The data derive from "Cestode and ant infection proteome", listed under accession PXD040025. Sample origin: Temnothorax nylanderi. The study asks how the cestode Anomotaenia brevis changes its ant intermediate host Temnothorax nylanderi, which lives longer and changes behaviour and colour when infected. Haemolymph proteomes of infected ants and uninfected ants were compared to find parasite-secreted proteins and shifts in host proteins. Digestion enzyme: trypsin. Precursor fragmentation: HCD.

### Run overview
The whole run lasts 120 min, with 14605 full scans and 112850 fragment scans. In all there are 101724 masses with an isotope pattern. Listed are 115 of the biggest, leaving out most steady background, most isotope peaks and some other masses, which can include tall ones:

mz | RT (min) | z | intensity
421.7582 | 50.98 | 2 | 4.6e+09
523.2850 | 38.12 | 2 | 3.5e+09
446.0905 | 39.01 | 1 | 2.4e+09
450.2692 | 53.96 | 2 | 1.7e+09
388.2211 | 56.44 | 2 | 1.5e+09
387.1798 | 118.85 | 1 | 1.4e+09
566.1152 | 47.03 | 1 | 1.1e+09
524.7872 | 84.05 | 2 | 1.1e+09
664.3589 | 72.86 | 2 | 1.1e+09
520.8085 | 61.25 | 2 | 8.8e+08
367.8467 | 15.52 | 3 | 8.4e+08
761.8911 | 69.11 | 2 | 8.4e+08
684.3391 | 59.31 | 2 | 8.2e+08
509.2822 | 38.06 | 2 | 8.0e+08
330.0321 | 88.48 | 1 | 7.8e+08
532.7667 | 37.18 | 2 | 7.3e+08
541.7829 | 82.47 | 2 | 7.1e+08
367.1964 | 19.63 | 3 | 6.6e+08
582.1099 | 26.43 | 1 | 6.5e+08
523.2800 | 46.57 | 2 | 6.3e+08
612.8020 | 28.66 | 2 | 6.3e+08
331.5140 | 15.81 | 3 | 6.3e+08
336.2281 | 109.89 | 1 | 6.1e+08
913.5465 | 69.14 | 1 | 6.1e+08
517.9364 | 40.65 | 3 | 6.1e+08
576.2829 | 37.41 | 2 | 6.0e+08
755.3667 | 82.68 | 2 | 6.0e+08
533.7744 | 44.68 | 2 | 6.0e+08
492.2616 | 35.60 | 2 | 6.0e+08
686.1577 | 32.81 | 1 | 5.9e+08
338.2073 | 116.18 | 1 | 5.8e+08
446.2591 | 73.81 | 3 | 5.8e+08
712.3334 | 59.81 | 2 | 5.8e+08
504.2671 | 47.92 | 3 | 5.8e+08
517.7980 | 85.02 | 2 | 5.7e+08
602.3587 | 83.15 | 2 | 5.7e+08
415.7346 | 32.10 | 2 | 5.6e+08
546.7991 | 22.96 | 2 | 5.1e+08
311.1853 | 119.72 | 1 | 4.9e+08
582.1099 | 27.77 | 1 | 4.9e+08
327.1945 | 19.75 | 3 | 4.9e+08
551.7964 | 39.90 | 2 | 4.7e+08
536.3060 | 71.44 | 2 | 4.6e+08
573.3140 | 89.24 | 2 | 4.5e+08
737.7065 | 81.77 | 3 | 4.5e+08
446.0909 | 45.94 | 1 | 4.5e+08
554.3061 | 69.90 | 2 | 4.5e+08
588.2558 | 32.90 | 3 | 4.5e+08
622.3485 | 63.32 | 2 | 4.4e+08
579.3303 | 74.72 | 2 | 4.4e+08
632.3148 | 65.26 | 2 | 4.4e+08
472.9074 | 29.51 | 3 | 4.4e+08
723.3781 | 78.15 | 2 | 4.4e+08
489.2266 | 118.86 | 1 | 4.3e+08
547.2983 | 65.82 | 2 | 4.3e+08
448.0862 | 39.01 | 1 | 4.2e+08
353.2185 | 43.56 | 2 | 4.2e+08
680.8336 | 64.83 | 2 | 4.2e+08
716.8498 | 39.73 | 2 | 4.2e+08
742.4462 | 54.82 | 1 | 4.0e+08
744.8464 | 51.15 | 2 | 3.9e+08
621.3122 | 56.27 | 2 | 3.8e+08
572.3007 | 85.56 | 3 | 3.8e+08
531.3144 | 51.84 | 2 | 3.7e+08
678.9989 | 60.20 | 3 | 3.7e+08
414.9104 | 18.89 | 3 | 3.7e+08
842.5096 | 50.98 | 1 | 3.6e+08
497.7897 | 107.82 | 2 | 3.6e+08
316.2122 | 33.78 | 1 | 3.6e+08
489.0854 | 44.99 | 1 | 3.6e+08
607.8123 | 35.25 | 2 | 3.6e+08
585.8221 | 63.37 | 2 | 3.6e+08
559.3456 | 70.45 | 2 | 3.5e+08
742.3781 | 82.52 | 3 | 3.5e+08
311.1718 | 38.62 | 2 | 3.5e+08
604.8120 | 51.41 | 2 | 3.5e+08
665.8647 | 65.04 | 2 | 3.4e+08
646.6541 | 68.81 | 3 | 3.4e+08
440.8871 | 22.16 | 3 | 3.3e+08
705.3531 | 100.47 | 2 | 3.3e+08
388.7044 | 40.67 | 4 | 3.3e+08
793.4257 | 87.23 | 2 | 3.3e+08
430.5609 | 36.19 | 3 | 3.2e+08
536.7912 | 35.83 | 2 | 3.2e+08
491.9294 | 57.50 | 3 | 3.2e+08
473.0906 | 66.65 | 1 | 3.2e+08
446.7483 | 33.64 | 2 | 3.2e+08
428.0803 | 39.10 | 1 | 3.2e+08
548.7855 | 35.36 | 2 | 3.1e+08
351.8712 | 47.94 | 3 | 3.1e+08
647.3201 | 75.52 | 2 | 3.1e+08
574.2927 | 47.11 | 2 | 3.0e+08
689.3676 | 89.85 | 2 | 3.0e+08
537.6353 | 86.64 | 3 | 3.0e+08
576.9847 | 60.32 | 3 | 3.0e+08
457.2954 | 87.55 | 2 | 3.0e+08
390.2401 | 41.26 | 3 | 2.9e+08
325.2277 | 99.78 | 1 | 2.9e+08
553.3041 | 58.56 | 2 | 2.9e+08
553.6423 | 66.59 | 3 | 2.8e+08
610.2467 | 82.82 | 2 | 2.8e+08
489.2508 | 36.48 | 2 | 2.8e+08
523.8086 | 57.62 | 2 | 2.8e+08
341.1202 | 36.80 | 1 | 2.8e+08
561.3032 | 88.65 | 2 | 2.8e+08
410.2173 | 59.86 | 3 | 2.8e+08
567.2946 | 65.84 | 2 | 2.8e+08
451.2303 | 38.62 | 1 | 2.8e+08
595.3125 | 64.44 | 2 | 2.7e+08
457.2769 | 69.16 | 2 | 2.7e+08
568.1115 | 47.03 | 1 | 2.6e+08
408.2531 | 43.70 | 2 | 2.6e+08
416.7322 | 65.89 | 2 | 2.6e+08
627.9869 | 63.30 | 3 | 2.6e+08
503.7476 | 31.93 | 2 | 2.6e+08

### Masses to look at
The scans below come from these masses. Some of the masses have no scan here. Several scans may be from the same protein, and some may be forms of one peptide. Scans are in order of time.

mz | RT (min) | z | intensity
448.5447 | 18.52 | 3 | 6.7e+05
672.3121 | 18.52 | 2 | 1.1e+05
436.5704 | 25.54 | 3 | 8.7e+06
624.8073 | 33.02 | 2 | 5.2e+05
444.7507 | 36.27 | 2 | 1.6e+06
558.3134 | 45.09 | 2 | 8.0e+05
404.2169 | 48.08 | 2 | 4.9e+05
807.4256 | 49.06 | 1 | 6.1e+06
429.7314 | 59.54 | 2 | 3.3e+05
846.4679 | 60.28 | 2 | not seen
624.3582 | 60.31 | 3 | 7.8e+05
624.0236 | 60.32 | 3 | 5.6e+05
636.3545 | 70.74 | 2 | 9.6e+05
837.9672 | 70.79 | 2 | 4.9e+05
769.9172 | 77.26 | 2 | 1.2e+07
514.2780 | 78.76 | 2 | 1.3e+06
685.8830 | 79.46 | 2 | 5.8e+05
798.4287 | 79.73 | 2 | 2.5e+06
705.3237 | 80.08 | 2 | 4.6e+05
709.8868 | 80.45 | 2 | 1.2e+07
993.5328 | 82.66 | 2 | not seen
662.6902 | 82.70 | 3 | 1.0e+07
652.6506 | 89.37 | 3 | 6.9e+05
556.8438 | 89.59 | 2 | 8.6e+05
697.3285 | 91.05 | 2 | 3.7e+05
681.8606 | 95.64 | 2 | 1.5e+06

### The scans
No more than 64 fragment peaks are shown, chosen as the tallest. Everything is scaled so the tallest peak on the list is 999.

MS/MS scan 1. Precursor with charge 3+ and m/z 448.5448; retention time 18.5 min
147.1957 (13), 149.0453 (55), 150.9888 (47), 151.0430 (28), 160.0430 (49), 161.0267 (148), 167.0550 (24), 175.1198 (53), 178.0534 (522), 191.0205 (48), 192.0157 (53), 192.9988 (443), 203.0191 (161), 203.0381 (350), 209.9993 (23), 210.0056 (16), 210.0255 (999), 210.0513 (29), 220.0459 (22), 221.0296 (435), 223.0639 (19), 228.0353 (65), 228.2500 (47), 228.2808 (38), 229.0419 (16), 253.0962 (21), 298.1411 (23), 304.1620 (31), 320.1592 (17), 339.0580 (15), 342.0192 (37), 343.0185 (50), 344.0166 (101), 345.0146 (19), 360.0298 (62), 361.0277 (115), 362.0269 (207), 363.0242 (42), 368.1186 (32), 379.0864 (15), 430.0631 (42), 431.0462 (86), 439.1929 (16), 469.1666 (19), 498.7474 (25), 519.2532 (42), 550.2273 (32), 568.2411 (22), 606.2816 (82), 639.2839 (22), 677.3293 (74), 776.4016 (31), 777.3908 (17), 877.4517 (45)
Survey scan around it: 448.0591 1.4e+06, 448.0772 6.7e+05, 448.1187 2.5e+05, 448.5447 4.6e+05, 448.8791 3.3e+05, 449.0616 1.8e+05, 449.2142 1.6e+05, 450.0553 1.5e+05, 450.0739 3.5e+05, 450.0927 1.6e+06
Peak labels:
175.12 y1
304.16 y2
519.25 y4
606.28 y5
677.33 y6
776.40 y7
877.45 y8
568.24 b5
498.75 y9-H2O++
550.23 b5-H2O
First choice: VDDHTVASSQER - very likely

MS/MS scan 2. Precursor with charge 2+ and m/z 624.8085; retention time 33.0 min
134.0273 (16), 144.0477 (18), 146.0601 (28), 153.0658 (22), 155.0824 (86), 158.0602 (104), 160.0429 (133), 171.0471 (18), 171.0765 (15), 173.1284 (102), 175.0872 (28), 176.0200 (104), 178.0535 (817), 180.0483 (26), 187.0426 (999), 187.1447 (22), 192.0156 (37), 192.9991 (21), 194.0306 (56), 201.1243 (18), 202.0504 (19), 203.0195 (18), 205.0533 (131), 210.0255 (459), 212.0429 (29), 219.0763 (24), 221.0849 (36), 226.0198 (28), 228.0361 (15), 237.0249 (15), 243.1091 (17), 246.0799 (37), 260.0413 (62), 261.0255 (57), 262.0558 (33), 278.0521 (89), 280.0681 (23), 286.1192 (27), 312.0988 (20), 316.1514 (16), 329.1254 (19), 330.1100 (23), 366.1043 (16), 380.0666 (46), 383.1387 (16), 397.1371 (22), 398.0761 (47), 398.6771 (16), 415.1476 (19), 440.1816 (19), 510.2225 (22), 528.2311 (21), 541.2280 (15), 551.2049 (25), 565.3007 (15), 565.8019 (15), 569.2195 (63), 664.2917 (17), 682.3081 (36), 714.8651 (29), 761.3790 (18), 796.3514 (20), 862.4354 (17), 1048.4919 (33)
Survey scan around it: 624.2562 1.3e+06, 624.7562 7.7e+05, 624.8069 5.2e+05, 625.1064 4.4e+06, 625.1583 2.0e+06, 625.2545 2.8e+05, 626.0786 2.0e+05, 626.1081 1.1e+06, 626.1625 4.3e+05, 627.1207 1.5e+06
Peak labels:
761.38 y7
862.44 y8
1048.49 y10
201.12 b2
316.15 b3
173.13 a2
First choice: SIDATGNDLQSK - very likely

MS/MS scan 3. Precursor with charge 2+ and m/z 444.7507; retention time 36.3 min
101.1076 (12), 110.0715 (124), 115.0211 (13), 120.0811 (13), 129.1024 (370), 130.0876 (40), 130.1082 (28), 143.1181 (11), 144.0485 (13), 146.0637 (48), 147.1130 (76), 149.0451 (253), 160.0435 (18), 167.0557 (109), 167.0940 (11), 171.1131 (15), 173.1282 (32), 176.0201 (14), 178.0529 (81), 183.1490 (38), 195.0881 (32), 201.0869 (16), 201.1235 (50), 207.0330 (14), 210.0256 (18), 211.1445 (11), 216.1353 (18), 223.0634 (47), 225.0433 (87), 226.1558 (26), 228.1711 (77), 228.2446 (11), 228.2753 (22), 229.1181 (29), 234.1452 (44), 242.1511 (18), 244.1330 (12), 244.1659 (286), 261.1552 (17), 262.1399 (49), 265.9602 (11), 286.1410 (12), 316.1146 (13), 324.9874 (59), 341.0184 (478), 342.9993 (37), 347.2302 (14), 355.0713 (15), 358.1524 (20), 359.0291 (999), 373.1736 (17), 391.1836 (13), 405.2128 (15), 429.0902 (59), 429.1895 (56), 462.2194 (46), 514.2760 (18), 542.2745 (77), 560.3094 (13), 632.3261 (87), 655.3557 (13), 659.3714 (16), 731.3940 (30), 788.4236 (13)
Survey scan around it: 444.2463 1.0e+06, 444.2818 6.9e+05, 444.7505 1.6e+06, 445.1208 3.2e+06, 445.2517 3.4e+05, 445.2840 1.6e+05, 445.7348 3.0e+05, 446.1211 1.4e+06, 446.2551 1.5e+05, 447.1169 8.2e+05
Peak labels:
147.11 y1
234.15 y2
347.23 y3
195.09 b2
358.15 b3
429.19 b4
542.27 b5
655.36 b6
129.10 y1-H2O
130.09 y1-NH3
216.14 y2-H2O
167.09 a2
514.28 a5
101.11 immonium K
110.07 immonium H
First choice: HGYAILSK - very likely

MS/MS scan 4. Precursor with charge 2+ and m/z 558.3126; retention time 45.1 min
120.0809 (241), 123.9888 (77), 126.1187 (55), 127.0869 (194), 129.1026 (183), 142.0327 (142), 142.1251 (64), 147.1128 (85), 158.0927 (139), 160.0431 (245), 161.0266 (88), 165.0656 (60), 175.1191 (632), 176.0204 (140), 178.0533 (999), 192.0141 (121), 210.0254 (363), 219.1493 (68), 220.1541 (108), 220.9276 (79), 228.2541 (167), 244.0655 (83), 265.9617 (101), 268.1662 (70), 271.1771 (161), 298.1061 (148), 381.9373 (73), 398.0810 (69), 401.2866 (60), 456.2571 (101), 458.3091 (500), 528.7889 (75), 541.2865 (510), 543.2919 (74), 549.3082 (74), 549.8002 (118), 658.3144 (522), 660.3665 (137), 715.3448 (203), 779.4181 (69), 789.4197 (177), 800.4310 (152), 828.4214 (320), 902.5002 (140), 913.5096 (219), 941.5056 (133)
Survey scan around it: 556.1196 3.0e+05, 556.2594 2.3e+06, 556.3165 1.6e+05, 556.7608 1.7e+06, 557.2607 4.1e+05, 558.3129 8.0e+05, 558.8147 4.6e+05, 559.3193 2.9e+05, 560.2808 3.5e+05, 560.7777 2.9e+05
Peak labels:
175.12 y1
401.29 y3
458.31 y4
660.37 y6
789.42 y7
902.50 y8
456.26 b3
543.29 b4
658.31 b5
715.34 b6
828.42 b7
941.51 b8
158.09 y1-NH3
271.18 y2-NH3
800.43 a7
913.51 a8
549.31 precursor-H2O++
549.80 precursor-NH3++
First choice: [+57.0215]-RLESDGLLR - very likely

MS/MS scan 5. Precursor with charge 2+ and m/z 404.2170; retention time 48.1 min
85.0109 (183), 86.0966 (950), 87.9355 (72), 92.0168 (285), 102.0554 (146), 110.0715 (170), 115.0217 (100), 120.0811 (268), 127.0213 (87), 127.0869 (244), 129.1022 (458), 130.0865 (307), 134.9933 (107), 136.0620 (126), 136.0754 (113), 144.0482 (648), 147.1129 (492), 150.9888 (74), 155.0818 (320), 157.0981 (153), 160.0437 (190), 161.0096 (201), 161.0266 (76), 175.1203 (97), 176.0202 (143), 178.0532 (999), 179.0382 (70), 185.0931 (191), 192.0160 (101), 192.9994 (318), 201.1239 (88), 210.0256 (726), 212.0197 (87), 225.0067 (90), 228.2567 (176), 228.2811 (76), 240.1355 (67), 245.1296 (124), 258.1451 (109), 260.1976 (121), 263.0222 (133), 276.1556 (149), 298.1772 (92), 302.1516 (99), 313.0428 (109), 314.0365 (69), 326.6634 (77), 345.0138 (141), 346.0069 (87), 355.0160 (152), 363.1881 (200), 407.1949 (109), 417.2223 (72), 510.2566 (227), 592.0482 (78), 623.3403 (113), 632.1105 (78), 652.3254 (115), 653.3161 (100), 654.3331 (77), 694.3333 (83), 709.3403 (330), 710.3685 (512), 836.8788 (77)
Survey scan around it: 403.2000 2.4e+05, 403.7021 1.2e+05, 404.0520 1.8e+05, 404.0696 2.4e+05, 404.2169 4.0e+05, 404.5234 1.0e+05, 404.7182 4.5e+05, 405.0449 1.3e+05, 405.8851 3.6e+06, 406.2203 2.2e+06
Peak labels:
147.11 y1
276.16 y2
363.19 y3
510.26 y4
623.34 y5
710.37 y6
185.09 b2
298.18 b3
129.10 y1-H2O
130.09 y1-NH3
258.15 y2-H2O
157.10 a2
86.10 immonium L/I
102.06 immonium E
120.08 immonium F
First choice: PSLFSEK - near certain

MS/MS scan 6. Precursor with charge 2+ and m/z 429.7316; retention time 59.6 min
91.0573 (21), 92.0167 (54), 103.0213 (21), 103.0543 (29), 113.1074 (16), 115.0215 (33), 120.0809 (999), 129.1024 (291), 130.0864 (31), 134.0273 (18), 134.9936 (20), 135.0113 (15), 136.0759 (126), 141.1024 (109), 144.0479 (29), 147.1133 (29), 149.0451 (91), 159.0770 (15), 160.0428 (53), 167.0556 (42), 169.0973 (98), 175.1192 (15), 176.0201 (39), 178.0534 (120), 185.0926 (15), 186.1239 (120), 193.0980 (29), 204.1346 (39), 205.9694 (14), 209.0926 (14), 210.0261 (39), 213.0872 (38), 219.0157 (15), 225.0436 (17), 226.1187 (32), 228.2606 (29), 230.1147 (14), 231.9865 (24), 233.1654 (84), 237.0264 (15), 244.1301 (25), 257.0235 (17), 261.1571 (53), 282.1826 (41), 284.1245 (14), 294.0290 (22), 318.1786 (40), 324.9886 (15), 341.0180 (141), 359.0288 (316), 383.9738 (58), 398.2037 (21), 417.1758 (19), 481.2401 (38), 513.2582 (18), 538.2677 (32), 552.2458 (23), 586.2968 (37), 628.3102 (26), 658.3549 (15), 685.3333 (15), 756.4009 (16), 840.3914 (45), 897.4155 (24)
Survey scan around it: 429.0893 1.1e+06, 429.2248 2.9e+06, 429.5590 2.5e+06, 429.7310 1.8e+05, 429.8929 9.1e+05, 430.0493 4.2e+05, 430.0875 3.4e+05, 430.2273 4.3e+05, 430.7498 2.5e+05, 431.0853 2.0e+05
Peak labels:
175.12 y1
586.30 y4
756.40 y6
159.08 b2
120.08 immonium F
136.08 immonium Y
First choice: TGLTFYR selected as M+1 - long shot; or TGWPVGNK - long shot
The fragments do not clearly separate these candidates.

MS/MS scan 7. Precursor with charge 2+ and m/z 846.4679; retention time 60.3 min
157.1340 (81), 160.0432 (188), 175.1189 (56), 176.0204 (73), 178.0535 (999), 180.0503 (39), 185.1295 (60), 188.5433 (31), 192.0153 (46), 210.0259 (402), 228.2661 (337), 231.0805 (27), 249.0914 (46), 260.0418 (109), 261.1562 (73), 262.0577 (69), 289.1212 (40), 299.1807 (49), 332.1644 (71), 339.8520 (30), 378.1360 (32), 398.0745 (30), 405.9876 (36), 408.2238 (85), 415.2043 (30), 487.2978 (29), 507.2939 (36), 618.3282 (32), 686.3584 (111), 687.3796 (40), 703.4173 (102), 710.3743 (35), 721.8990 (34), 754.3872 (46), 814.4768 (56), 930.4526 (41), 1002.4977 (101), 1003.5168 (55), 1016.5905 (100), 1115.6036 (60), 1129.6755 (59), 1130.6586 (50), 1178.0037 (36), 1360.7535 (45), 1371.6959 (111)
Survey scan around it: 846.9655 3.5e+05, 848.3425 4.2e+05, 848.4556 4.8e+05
Peak labels:
261.16 y2
408.22 y3
507.29 y4
703.42 y6
1016.59 y9
1129.68 y10
185.13 b2
332.16 b3
814.48 y7-NH3
415.20 b4-H2O
157.13 a2
First choice: AIM[+15.9949]TEIGQKPVVFNK selected as M+1 - near certain

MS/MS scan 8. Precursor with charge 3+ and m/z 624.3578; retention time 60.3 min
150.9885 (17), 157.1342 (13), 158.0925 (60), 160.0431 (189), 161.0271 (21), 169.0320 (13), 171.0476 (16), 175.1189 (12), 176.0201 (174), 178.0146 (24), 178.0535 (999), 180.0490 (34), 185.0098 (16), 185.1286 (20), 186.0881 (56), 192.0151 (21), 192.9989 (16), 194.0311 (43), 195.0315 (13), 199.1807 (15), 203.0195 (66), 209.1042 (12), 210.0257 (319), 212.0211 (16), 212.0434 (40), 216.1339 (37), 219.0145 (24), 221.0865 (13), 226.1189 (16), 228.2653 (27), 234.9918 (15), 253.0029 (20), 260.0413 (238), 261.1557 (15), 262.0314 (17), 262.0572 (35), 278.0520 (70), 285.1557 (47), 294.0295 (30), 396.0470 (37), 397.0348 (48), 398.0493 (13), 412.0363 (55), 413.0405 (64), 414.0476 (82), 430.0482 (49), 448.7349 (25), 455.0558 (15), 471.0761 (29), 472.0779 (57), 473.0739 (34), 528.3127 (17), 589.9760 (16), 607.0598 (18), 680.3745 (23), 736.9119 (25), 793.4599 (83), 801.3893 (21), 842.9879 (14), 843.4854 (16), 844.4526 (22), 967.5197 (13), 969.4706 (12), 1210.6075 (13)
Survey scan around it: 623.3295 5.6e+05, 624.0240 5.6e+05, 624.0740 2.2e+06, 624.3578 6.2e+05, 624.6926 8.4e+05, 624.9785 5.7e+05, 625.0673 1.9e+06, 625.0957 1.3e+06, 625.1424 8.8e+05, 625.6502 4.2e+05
Peak labels:
261.16 y3
216.13 y5++
528.31 y6
793.46 y9
680.37 y14++
736.91 y15++
842.99 y17++
186.09 b2
285.16 b3
158.09 a2
843.49 y17++ 13C
First choice: NAVLLSVDHKPAPPGIGGK selected as M+1 - very likely

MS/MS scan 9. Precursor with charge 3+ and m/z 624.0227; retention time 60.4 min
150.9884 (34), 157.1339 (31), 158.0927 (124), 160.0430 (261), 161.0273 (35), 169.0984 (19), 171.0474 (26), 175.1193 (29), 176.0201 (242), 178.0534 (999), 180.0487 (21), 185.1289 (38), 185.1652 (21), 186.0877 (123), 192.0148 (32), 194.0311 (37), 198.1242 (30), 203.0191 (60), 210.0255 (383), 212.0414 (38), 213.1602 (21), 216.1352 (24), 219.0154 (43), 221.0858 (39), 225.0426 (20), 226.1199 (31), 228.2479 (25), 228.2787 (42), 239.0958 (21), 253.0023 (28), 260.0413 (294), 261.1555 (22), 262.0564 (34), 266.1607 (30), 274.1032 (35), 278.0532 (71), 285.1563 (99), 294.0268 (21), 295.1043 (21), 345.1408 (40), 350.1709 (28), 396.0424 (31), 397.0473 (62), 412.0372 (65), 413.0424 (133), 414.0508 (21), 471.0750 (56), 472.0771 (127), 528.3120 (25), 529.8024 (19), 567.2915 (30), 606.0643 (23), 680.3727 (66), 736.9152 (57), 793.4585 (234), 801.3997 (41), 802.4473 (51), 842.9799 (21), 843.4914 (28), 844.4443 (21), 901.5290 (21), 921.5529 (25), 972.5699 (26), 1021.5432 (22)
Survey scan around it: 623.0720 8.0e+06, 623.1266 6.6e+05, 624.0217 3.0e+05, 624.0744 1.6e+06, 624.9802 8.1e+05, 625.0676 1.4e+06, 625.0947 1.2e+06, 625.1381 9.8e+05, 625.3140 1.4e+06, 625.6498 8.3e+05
Peak labels:
261.16 y3
216.14 y5++
528.31 y6
793.46 y9
921.55 y10
680.37 y14++
736.92 y15++
186.09 b2
285.16 b3
158.09 a2
First choice: NAVLLSVDHKPAPPGIGGK - near certain

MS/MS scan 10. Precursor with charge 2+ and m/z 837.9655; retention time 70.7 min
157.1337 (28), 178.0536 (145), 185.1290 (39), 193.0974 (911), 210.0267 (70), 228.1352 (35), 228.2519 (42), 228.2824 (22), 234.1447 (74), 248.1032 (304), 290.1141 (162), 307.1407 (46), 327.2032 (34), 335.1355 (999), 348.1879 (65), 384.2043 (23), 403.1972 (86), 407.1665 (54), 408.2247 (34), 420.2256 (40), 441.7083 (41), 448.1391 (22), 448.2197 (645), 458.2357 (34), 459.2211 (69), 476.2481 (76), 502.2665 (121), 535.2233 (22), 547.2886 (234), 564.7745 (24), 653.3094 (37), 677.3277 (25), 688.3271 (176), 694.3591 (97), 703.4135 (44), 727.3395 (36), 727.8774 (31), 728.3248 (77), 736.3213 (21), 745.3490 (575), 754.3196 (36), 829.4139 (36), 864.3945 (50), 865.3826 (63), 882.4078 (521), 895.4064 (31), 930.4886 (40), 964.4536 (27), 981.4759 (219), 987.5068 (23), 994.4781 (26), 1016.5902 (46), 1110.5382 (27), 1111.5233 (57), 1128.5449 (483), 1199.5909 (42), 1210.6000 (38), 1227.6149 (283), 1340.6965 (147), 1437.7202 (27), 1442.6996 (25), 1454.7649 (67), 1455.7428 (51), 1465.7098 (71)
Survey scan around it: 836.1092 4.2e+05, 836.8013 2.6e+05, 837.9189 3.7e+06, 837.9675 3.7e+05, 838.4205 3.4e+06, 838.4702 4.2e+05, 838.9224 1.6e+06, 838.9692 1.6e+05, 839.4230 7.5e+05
Peak labels: none
First choice: unidentified

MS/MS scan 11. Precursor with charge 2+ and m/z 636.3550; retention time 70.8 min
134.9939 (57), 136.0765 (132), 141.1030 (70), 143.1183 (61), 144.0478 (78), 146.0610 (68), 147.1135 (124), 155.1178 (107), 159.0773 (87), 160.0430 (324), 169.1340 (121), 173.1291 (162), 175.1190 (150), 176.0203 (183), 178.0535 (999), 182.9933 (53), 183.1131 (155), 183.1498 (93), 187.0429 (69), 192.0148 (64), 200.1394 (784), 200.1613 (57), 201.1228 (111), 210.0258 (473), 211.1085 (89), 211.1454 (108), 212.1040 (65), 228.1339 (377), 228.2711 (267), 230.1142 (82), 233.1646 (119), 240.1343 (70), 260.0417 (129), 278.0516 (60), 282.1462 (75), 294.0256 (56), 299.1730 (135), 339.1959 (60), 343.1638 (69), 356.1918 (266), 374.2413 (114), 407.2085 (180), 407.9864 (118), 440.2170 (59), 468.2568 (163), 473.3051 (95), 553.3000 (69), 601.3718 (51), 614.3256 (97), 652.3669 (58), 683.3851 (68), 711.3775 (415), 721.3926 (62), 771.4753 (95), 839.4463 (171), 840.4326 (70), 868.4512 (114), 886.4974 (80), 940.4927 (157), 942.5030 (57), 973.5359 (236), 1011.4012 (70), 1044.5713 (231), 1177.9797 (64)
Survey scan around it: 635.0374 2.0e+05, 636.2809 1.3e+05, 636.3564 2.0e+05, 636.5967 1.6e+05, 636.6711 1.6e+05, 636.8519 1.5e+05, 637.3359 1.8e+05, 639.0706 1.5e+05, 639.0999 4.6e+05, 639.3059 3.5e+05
Peak labels:
147.11 y1
374.24 y3
473.31 y4
601.37 y5
771.48 y7
886.50 y8
973.54 y9
1044.57 y10
228.13 b2
299.17 b3
211.11 b2-NH3
282.15 b3-NH3
200.14 a2
First choice: NLASDGLQVNLK - near certain

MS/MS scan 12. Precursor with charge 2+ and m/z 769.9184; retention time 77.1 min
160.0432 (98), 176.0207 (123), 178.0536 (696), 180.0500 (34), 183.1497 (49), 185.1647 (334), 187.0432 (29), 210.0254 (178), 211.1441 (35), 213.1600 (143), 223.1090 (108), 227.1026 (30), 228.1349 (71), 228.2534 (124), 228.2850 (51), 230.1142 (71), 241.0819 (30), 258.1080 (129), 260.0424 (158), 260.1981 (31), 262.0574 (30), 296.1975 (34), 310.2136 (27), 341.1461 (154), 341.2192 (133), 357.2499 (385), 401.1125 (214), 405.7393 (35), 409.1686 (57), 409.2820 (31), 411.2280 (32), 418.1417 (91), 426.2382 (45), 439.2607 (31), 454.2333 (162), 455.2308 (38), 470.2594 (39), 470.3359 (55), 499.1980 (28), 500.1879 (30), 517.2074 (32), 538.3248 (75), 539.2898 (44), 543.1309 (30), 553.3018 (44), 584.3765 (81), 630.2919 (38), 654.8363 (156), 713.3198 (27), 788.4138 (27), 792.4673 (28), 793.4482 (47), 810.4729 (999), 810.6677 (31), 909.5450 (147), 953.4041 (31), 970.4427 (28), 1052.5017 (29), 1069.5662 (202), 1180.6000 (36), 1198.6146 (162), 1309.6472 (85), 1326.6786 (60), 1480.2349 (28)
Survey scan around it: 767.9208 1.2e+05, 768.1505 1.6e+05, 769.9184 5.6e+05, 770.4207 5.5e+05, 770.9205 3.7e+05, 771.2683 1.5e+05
Peak labels:
260.20 y2
357.25 y3
470.34 y4
584.38 y5
810.47 y7
405.74 y7++
909.55 y8
1069.57 y9
1198.61 y10
1326.68 y11
213.16 b2
341.22 b3
470.26 b4
630.29 b5
792.47 y7-H2O
793.45 y7-NH3
1180.60 y10-H2O
1309.65 y11-NH3
654.84 y11-H2O++
185.16 a2
183.15 LP-CO internal
211.14 LP internal
227.10 PE internal
228.13 VQ internal
230.11 QE-CO internal
258.11 QE internal
341.15 PEN internal
418.14 QEC[+57.0215] internal
454.23 PENL internal
517.21 VQEC[+57.0215] internal
First choice: LVQEC[+57.0215]VPENLPLK - near certain

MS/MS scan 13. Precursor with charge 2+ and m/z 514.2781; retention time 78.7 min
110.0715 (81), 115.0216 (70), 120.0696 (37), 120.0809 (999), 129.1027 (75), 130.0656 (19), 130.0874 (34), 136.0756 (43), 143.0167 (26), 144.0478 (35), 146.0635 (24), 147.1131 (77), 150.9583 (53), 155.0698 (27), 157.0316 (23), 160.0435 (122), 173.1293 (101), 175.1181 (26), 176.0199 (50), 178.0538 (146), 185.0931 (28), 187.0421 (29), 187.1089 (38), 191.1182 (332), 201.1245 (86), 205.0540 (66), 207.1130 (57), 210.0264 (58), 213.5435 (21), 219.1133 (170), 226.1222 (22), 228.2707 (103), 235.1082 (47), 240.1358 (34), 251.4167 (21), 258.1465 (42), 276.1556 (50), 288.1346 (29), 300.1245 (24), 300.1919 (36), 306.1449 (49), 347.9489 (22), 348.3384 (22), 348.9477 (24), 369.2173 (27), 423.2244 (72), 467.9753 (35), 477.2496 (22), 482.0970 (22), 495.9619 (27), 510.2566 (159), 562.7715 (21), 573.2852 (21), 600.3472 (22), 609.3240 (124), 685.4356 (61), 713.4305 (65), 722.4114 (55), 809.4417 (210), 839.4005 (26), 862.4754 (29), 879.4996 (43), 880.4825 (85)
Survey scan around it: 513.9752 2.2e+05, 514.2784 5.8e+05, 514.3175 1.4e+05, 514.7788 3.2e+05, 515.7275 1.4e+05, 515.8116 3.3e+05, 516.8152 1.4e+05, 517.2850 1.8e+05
Peak labels:
147.11 y1
276.16 y2
423.22 y3
510.26 y4
609.32 y5
722.41 y6
809.44 y7
880.48 y8
219.11 b2
306.14 b3
129.10 y1-H2O
130.09 y1-NH3
258.15 y2-H2O
862.48 y8-H2O
288.13 b3-H2O
191.12 a2
173.13 SL-CO internal
187.11 VS internal
201.12 SL internal
207.11 SF-CO internal
235.11 SF internal
300.19 SLV internal
120.08 immonium F
First choice: FASLVSFEK - near certain

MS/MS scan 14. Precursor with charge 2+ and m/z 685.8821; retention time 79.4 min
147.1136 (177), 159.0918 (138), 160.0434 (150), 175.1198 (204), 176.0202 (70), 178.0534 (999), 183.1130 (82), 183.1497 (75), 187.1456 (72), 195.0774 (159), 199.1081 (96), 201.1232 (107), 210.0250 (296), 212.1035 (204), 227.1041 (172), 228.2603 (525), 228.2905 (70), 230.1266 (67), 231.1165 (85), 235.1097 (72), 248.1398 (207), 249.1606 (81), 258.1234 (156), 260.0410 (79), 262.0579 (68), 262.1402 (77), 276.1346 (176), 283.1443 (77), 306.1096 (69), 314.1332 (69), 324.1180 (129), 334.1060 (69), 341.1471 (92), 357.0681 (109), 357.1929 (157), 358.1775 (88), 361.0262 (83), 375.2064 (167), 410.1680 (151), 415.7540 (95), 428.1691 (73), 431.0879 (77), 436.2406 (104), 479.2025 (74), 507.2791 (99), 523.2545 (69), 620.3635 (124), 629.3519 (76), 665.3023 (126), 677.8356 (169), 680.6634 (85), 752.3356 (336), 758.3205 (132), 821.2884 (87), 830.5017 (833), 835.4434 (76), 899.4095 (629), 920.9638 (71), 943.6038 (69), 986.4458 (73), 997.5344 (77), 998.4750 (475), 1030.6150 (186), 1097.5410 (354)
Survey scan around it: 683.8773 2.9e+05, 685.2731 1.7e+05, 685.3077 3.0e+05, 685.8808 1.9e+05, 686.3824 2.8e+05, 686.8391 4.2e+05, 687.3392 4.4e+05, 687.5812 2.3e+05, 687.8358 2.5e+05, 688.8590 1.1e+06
Peak labels:
147.11 y1
436.24 y4
507.28 y5
620.36 y6
830.50 y8
415.75 y8++
1030.62 y10
212.10 b2
341.15 b3
195.08 b2-NH3
324.12 b3-NH3
410.17 b4-H2O
523.25 b5-H2O
314.13 PES internal
First choice: NPESLPLLATSTK - near certain
Probable co-eluting peptide: QFVVFSSVSC[+57.0215]GR (2+), giving y1 175.12, b2 276.13, b3 375.21, y4 479.20, y6 665.30, y7 752.34, y8 899.41, y9 998.48, y10 1097.54

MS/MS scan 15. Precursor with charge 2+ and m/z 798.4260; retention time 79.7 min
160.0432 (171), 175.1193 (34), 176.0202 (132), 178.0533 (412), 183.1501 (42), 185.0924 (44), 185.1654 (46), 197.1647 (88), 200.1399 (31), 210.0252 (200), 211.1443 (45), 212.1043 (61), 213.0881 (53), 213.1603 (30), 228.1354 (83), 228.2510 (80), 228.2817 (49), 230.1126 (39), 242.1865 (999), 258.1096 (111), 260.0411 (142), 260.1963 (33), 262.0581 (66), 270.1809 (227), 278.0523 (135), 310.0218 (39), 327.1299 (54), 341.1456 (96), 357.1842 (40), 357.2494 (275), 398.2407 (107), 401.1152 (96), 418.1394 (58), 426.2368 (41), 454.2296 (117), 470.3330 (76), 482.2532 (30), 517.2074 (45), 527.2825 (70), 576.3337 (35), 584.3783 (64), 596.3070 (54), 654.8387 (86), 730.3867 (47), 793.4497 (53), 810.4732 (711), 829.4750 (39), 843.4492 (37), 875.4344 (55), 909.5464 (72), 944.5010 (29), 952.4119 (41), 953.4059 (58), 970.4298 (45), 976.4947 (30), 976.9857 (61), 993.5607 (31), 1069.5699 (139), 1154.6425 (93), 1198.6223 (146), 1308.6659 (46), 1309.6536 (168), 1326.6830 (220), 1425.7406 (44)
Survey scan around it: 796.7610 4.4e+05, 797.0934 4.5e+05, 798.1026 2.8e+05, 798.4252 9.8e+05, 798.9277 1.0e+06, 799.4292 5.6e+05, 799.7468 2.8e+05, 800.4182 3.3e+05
Relative to scan 12, this peptide measures about 57.02 Da heavier. The peaks in common include scan 12's y3, y4, y5, y7, y8, y9, y10 and y11. Moved by the same mass: that scan's b2 to 270.18, b3 to 398.24, b4 to 527.28.
Peak labels:
260.20 y2
357.25 y3
470.33 y4
584.38 y5
810.47 y7
909.55 y8
1069.57 y9
1198.62 y10
1326.68 y11
1425.74 y12
270.18 b2
398.24 b3
527.28 b4
793.45 y7-NH3
1308.67 y11-H2O
1309.65 y11-NH3
654.84 y11-H2O++
242.19 a2
183.15 LP-CO internal
200.14 VQ-CO internal
211.14 LP internal
228.14 VQ internal
230.11 QE-CO internal
258.11 QE internal
341.15 PEN internal
418.14 QEC[+57.0215] internal
454.23 PENL internal
517.21 VQEC[+57.0215] internal
First choice: [+57.0215]-LVQEC[+57.0215]VPENLPLK - likely

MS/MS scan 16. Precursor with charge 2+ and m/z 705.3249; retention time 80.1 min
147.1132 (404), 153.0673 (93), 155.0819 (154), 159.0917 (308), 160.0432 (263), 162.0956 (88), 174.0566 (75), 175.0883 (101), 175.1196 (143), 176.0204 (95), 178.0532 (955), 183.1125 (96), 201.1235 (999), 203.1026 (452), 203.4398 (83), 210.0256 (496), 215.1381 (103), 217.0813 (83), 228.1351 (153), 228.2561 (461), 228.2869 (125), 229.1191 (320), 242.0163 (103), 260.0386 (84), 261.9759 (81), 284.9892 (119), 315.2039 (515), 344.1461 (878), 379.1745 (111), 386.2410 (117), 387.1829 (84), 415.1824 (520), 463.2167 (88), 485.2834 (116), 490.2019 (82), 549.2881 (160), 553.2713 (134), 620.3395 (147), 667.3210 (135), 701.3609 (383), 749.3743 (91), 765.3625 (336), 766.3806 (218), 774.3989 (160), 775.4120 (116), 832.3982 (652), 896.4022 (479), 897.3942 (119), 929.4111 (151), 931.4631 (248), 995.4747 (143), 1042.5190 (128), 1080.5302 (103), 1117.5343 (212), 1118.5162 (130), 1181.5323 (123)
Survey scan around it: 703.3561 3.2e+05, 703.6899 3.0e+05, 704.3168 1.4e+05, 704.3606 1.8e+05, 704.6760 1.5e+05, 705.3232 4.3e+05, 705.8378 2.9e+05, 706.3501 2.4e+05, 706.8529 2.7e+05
Peak labels:
175.12 y1
379.17 y3
549.29 y5
765.36 y7
896.40 y8
995.47 y9
1181.53 y11
229.12 b2
344.15 b3
415.18 b4
485.28 y5-CH4SO
701.36 y7-CH4SO
832.40 y8-CH4SO
1117.53 y11-CH4SO
201.12 a2
228.14 GLG internal
First choice: DIDAVMSEGLGM[+15.9949]R - near certain

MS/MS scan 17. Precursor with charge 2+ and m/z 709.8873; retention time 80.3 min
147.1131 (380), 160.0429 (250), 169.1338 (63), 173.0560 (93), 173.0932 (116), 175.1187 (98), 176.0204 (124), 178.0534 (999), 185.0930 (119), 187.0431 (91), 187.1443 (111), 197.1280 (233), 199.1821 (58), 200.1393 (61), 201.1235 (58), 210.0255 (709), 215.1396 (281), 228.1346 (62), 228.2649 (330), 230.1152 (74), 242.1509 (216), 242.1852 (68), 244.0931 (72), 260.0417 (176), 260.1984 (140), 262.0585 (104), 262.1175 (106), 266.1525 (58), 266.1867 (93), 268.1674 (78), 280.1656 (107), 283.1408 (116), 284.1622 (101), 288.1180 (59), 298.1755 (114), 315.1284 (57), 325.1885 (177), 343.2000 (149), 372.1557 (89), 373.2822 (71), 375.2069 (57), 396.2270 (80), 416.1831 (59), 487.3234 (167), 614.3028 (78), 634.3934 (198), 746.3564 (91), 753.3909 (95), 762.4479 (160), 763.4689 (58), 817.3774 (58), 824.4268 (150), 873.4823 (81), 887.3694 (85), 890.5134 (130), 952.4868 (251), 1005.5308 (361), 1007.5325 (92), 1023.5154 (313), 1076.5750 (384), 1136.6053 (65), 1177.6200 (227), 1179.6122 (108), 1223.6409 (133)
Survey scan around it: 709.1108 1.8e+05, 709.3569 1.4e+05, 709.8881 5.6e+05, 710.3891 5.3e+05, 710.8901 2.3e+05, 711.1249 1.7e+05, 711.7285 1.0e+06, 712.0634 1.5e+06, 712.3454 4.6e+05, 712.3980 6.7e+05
Peak labels:
147.11 y1
260.20 y2
373.28 y3
487.32 y4
634.39 y5
762.45 y6
890.51 y7
1005.53 y8
1076.58 y9
1177.62 y10
242.15 b3
343.20 b4
242.19 y2-H2O
873.48 y7-NH3
325.19 b4-H2O
396.23 b5-H2O
288.12 TAD internal
315.13 ADQ internal
First choice: GALTADQQFNLIK - near certain

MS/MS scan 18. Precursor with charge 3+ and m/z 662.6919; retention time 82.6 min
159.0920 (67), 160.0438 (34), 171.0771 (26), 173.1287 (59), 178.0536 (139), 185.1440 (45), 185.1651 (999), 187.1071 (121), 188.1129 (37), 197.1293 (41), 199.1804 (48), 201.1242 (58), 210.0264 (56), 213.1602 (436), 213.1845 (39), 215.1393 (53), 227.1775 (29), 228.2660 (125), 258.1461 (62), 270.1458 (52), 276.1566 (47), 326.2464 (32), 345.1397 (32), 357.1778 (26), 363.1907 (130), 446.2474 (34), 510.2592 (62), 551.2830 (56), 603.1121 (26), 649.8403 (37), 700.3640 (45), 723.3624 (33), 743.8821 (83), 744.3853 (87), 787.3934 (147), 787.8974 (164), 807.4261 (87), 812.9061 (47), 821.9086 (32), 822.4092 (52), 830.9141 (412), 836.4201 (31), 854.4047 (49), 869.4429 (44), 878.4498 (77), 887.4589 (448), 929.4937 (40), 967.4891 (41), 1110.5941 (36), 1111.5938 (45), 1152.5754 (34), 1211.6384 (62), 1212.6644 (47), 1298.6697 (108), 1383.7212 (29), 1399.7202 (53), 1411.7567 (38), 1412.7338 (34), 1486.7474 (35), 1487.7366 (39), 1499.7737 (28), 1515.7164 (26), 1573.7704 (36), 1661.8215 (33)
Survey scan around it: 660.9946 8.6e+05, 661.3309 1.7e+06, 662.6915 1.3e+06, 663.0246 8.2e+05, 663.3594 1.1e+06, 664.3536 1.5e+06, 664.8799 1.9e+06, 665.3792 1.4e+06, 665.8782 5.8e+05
Compared with scan 5, this peptide measures about 1178.63 Da heavier. The peaks in common include that scan's y2, y3 and y4.
Peak labels:
276.16 y2
363.19 y3
510.26 y4
807.43 y7
1110.59 y9
1211.64 y10
1298.67 y11
649.84 y11++
1399.72 y12
700.36 y12++
1486.75 y13
743.88 y13++
1573.77 y14
787.39 y14++
830.91 y15++
887.46 y16++
213.16 b2
326.25 b3
258.15 y2-H2O
821.91 y15-H2O++
822.41 y15-NH3++
878.45 y16-H2O++
185.17 a2
173.13 LS-CO internal
199.18 IL-CO internal
201.12 LS internal
227.18 IL internal
744.39 y13++ 13C
787.90 y14++ 13C
1111.59 y9 13C
First choice: VILSSSTSTFRPSLFSEK - near certain

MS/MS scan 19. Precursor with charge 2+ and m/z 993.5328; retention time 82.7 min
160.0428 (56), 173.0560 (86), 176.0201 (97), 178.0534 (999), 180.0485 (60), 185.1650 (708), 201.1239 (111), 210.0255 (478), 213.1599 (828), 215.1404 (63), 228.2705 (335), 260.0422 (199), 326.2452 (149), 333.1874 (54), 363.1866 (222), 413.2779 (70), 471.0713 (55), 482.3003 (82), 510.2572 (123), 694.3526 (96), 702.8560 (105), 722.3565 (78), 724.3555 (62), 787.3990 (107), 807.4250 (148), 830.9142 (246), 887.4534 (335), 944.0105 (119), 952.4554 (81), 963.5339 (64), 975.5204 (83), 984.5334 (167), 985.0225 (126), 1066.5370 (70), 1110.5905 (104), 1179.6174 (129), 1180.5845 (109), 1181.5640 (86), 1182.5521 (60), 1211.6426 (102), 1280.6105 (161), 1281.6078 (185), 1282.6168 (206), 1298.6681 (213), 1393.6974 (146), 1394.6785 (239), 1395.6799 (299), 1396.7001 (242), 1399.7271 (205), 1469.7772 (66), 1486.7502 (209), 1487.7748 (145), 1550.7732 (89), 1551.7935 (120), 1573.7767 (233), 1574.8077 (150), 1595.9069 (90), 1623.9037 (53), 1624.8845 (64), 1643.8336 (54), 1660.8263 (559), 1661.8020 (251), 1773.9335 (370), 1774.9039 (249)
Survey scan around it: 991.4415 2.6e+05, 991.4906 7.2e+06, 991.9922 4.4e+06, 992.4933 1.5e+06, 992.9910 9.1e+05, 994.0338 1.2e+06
The same neutral mass as scan 18, at another charge and at about the same time. The peaks in common include scan 18's y10, y11, y12, y13, y14, y14++, y15++ and y16++.
Peak labels:
363.19 y3
510.26 y4
807.43 y7
963.53 y8
1110.59 y9
1211.64 y10
1298.67 y11
1399.73 y12
1486.75 y13
1573.78 y14
787.40 y14++
1660.83 y15
830.91 y15++
1773.93 y16
887.45 y16++
944.01 y17++
213.16 b2
326.25 b3
413.28 b4
1179.62 b11
1623.90 b15
482.30 b5-H2O
185.17 a2
984.53 precursor-H2O++
985.02 precursor-NH3++
201.12 LS internal
First choice: VILSSSTSTFRPSLFSEK - near certain

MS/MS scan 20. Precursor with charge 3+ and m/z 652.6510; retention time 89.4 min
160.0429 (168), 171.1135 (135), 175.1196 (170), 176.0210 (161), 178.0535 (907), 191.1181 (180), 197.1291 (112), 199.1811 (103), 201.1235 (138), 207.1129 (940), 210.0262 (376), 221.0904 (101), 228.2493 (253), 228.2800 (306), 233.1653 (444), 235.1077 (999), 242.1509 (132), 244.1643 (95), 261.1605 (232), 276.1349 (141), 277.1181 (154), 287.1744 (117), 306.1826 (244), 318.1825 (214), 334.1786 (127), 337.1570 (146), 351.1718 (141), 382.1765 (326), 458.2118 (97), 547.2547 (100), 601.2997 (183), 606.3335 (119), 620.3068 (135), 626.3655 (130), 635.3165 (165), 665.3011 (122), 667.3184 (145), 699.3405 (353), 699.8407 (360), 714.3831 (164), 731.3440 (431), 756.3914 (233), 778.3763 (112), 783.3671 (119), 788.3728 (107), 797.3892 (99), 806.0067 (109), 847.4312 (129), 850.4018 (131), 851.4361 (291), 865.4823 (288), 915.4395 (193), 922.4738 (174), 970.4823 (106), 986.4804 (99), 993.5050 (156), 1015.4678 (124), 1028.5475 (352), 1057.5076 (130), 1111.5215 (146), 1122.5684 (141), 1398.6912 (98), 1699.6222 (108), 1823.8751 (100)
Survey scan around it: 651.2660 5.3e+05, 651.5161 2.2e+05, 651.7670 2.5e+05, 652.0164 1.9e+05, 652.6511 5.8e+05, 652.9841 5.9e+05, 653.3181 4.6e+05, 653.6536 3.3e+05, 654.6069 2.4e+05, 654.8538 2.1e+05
Peak labels:
351.17 y3
665.30 y6
778.38 y7
915.44 y8
986.48 y9
1057.51 y10
667.32 y12++
731.34 y14++
235.11 b2
382.18 b3
970.48 b9
277.12 y2-NH3
287.17 y3-CH4SO
601.30 y6-CH4SO
714.38 y7-CH4SO
851.44 y8-CH4SO
922.47 y9-CH4SO
635.32 y12-CH4SO++
207.11 a2
242.15 LGA internal
276.13 GAF internal
318.18 FLG internal
First choice: YAFLGAFEAAHLNAEGM[+15.9949]K - near certain

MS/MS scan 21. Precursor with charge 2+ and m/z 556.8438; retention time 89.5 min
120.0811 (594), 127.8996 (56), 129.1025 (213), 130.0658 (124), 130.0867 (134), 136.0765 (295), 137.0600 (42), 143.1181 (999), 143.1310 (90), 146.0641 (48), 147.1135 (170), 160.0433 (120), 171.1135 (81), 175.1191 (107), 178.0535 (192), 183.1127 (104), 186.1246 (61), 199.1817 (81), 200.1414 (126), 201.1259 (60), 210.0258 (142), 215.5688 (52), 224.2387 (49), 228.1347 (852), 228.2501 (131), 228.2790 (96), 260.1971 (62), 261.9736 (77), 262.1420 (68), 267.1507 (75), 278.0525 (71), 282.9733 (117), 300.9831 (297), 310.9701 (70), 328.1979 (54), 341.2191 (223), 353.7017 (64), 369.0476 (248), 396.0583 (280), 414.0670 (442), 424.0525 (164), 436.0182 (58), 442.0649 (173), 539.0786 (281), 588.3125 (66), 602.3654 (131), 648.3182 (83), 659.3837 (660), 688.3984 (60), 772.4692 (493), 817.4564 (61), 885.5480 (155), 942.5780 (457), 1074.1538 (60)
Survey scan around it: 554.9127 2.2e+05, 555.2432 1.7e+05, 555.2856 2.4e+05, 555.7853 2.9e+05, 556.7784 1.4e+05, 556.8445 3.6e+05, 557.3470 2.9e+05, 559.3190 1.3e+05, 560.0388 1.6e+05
Peak labels:
175.12 y1
602.37 y6
659.38 y7
772.47 y8
885.55 y9
942.58 y10
171.11 b1
228.13 b2
341.22 b3
328.20 y3-NH3
143.12 a1
200.14 a2
First choice: [+57.0215]-IGIIGSGLIGR - very likely

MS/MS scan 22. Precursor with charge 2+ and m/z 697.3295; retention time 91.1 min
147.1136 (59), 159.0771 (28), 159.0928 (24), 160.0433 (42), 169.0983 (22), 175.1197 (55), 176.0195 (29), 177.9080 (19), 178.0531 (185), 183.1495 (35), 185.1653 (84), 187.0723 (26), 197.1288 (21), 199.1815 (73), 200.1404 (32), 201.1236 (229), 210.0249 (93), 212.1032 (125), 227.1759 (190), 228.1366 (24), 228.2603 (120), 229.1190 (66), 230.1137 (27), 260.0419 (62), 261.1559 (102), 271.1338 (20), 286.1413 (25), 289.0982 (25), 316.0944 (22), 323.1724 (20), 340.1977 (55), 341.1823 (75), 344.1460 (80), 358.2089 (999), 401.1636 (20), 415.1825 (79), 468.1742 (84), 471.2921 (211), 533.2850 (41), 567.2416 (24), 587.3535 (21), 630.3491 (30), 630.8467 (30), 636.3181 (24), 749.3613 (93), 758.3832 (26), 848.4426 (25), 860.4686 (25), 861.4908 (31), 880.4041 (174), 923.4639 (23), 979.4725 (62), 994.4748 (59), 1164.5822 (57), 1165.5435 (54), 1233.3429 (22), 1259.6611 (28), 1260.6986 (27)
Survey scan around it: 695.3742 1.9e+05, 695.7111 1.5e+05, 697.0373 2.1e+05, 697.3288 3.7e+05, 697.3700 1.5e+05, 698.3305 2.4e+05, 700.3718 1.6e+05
Against scan 16, this peptide measures about 15.99 Da lighter. The peaks in common include scan 16's b2, b3, b4 and y1. Moved by the same mass: that scan's y5 to 533.29, y7 to 749.36, y8 to 880.40, y9 to 979.47, y11 to 1165.54.
Peak labels:
175.12 y1
533.29 y5
749.36 y7
880.40 y8
979.47 y9
1165.54 y11
229.12 b2
344.15 b3
415.18 b4
201.12 a2
228.14 GLG internal
286.14 DAV internal
First choice: DIDAVMSEGLGMR - near certain

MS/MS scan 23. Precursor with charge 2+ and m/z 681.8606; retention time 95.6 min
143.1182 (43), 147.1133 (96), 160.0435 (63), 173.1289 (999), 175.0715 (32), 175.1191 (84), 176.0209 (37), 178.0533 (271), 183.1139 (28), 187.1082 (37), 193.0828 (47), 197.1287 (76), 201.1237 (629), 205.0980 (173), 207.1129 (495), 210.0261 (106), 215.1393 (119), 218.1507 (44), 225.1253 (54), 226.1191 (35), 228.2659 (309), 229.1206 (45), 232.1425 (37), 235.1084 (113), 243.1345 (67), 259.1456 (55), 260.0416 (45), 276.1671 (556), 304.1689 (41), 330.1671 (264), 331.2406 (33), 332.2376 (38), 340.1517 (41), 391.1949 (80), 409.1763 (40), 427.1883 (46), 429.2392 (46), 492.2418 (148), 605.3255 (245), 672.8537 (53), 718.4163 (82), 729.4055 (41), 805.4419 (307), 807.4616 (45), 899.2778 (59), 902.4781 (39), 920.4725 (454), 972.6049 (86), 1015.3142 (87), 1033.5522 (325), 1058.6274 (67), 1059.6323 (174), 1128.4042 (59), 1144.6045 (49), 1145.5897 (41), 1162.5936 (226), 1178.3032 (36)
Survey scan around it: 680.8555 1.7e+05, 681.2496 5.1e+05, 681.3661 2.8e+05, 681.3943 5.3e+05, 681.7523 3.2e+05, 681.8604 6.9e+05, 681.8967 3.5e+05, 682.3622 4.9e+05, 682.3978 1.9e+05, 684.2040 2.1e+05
Peak labels:
175.12 y1
276.17 y2
391.19 y3
492.24 y4
605.33 y5
718.42 y6
805.44 y7
920.47 y8
1033.55 y9
1162.59 y10
201.12 b2
330.17 b3
183.11 b2-H2O
173.13 a2
672.85 precursor-H2O++
197.13 LT-H2O internal
215.14 LT internal
225.13 LE-H2O internal
229.12 LD internal
243.13 LE internal
First choice: SLELDSLLTDTR - near certain

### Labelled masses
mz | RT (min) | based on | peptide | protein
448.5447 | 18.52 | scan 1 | VDDHTVASSQER | Laminin subunit alpha (A0A6J1Q504)
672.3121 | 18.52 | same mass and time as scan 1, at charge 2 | VDDHTVASSQER | Laminin subunit alpha (A0A6J1Q504)
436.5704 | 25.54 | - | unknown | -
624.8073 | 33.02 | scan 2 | SIDATGNDLQSK | Laminin subunit alpha (A0A6J1Q504)
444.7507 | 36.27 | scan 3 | HGYAILSK | Laminin subunit alpha (A0A6J1Q504)
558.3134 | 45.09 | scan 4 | [+57.0215]-RLESDGLLR | Lambda-crystallin-like protein (A0A4S2KW69)
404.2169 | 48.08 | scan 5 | PSLFSEK | Lambda-crystallin-like protein (A0A4S2KW69)
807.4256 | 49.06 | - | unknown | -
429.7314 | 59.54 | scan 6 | TGLTFYR selected as M+1 (only a guess) | Laminin subunit alpha (A0A6J1Q504), if the peptide is right
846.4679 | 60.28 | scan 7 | AIM[+15.9949]TEIGQKPVVFNK selected as M+1 | Lambda-crystallin-like protein (A0A4S2KW69)
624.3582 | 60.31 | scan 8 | NAVLLSVDHKPAPPGIGGK selected as M+1 | Laminin subunit alpha (A0A6J1Q504)
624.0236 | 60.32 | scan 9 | NAVLLSVDHKPAPPGIGGK | Laminin subunit alpha (A0A6J1Q504)
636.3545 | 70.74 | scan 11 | NLASDGLQVNLK | Laminin subunit alpha (A0A6J1Q504)
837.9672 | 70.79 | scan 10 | unknown | -
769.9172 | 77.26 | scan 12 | LVQEC[+57.0215]VPENLPLK | Lambda-crystallin-like protein (A0A4S2KW69)
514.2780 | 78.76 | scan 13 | FASLVSFEK | Laminin subunit alpha (A0A6J1Q504)
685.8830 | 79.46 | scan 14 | NPESLPLLATSTK | Laminin subunit alpha (A0A6J1Q504)
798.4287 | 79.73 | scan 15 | [+57.0215]-LVQEC[+57.0215]VPENLPLK (uncertain) | Lambda-crystallin-like protein (A0A4S2KW69), if the peptide is right
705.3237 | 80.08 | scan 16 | DIDAVMSEGLGM[+15.9949]R | Lambda-crystallin-like protein (A0A4S2KW69)
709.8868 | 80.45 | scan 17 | GALTADQQFNLIK | Lambda-crystallin-like protein (A0A4S2KW69)
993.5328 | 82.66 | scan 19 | VILSSSTSTFRPSLFSEK | Lambda-crystallin-like protein (A0A4S2KW69)
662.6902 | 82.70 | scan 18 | VILSSSTSTFRPSLFSEK | Lambda-crystallin-like protein (A0A4S2KW69)
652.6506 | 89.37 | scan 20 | YAFLGAFEAAHLNAEGM[+15.9949]K | Lambda-crystallin-like protein (A0A4S2KW69)
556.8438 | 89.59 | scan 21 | [+57.0215]-IGIIGSGLIGR | Lambda-crystallin-like protein (A0A4S2KW69)
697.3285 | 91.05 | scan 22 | DIDAVMSEGLGMR | Lambda-crystallin-like protein (A0A4S2KW69)
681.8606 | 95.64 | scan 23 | SLELDSLLTDTR | Laminin subunit alpha (A0A6J1Q504)

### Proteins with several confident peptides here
- Scans 1, 2, 3, 8, 9, 11, 13, 14 and 23: 8 peptides of Laminin subunit alpha (LOC112458083, A0A6J1Q504, Temnothorax curvispinosus). These scans cover residues 2408-2419, 2611-2622, 2656-2668, 2854-2861, 2947-2958, 3024-3032, 3042-3053 and 3568-3586 of its 3651 residues. Scan 6 may belong here too.
- Scans 4, 5, 7, 12, 16, 17, 18, 19, 20, 21 and 22: 9 peptides of Lambda-crystallin-like protein (DBV15_04130, A0A4S2KW69, Temnothorax longispinosus). These scans cover residues 8-18, 54-75, 89-101, 116-133, 173-187 and 218-248 of its 318 residues. Scan 15 may belong here too.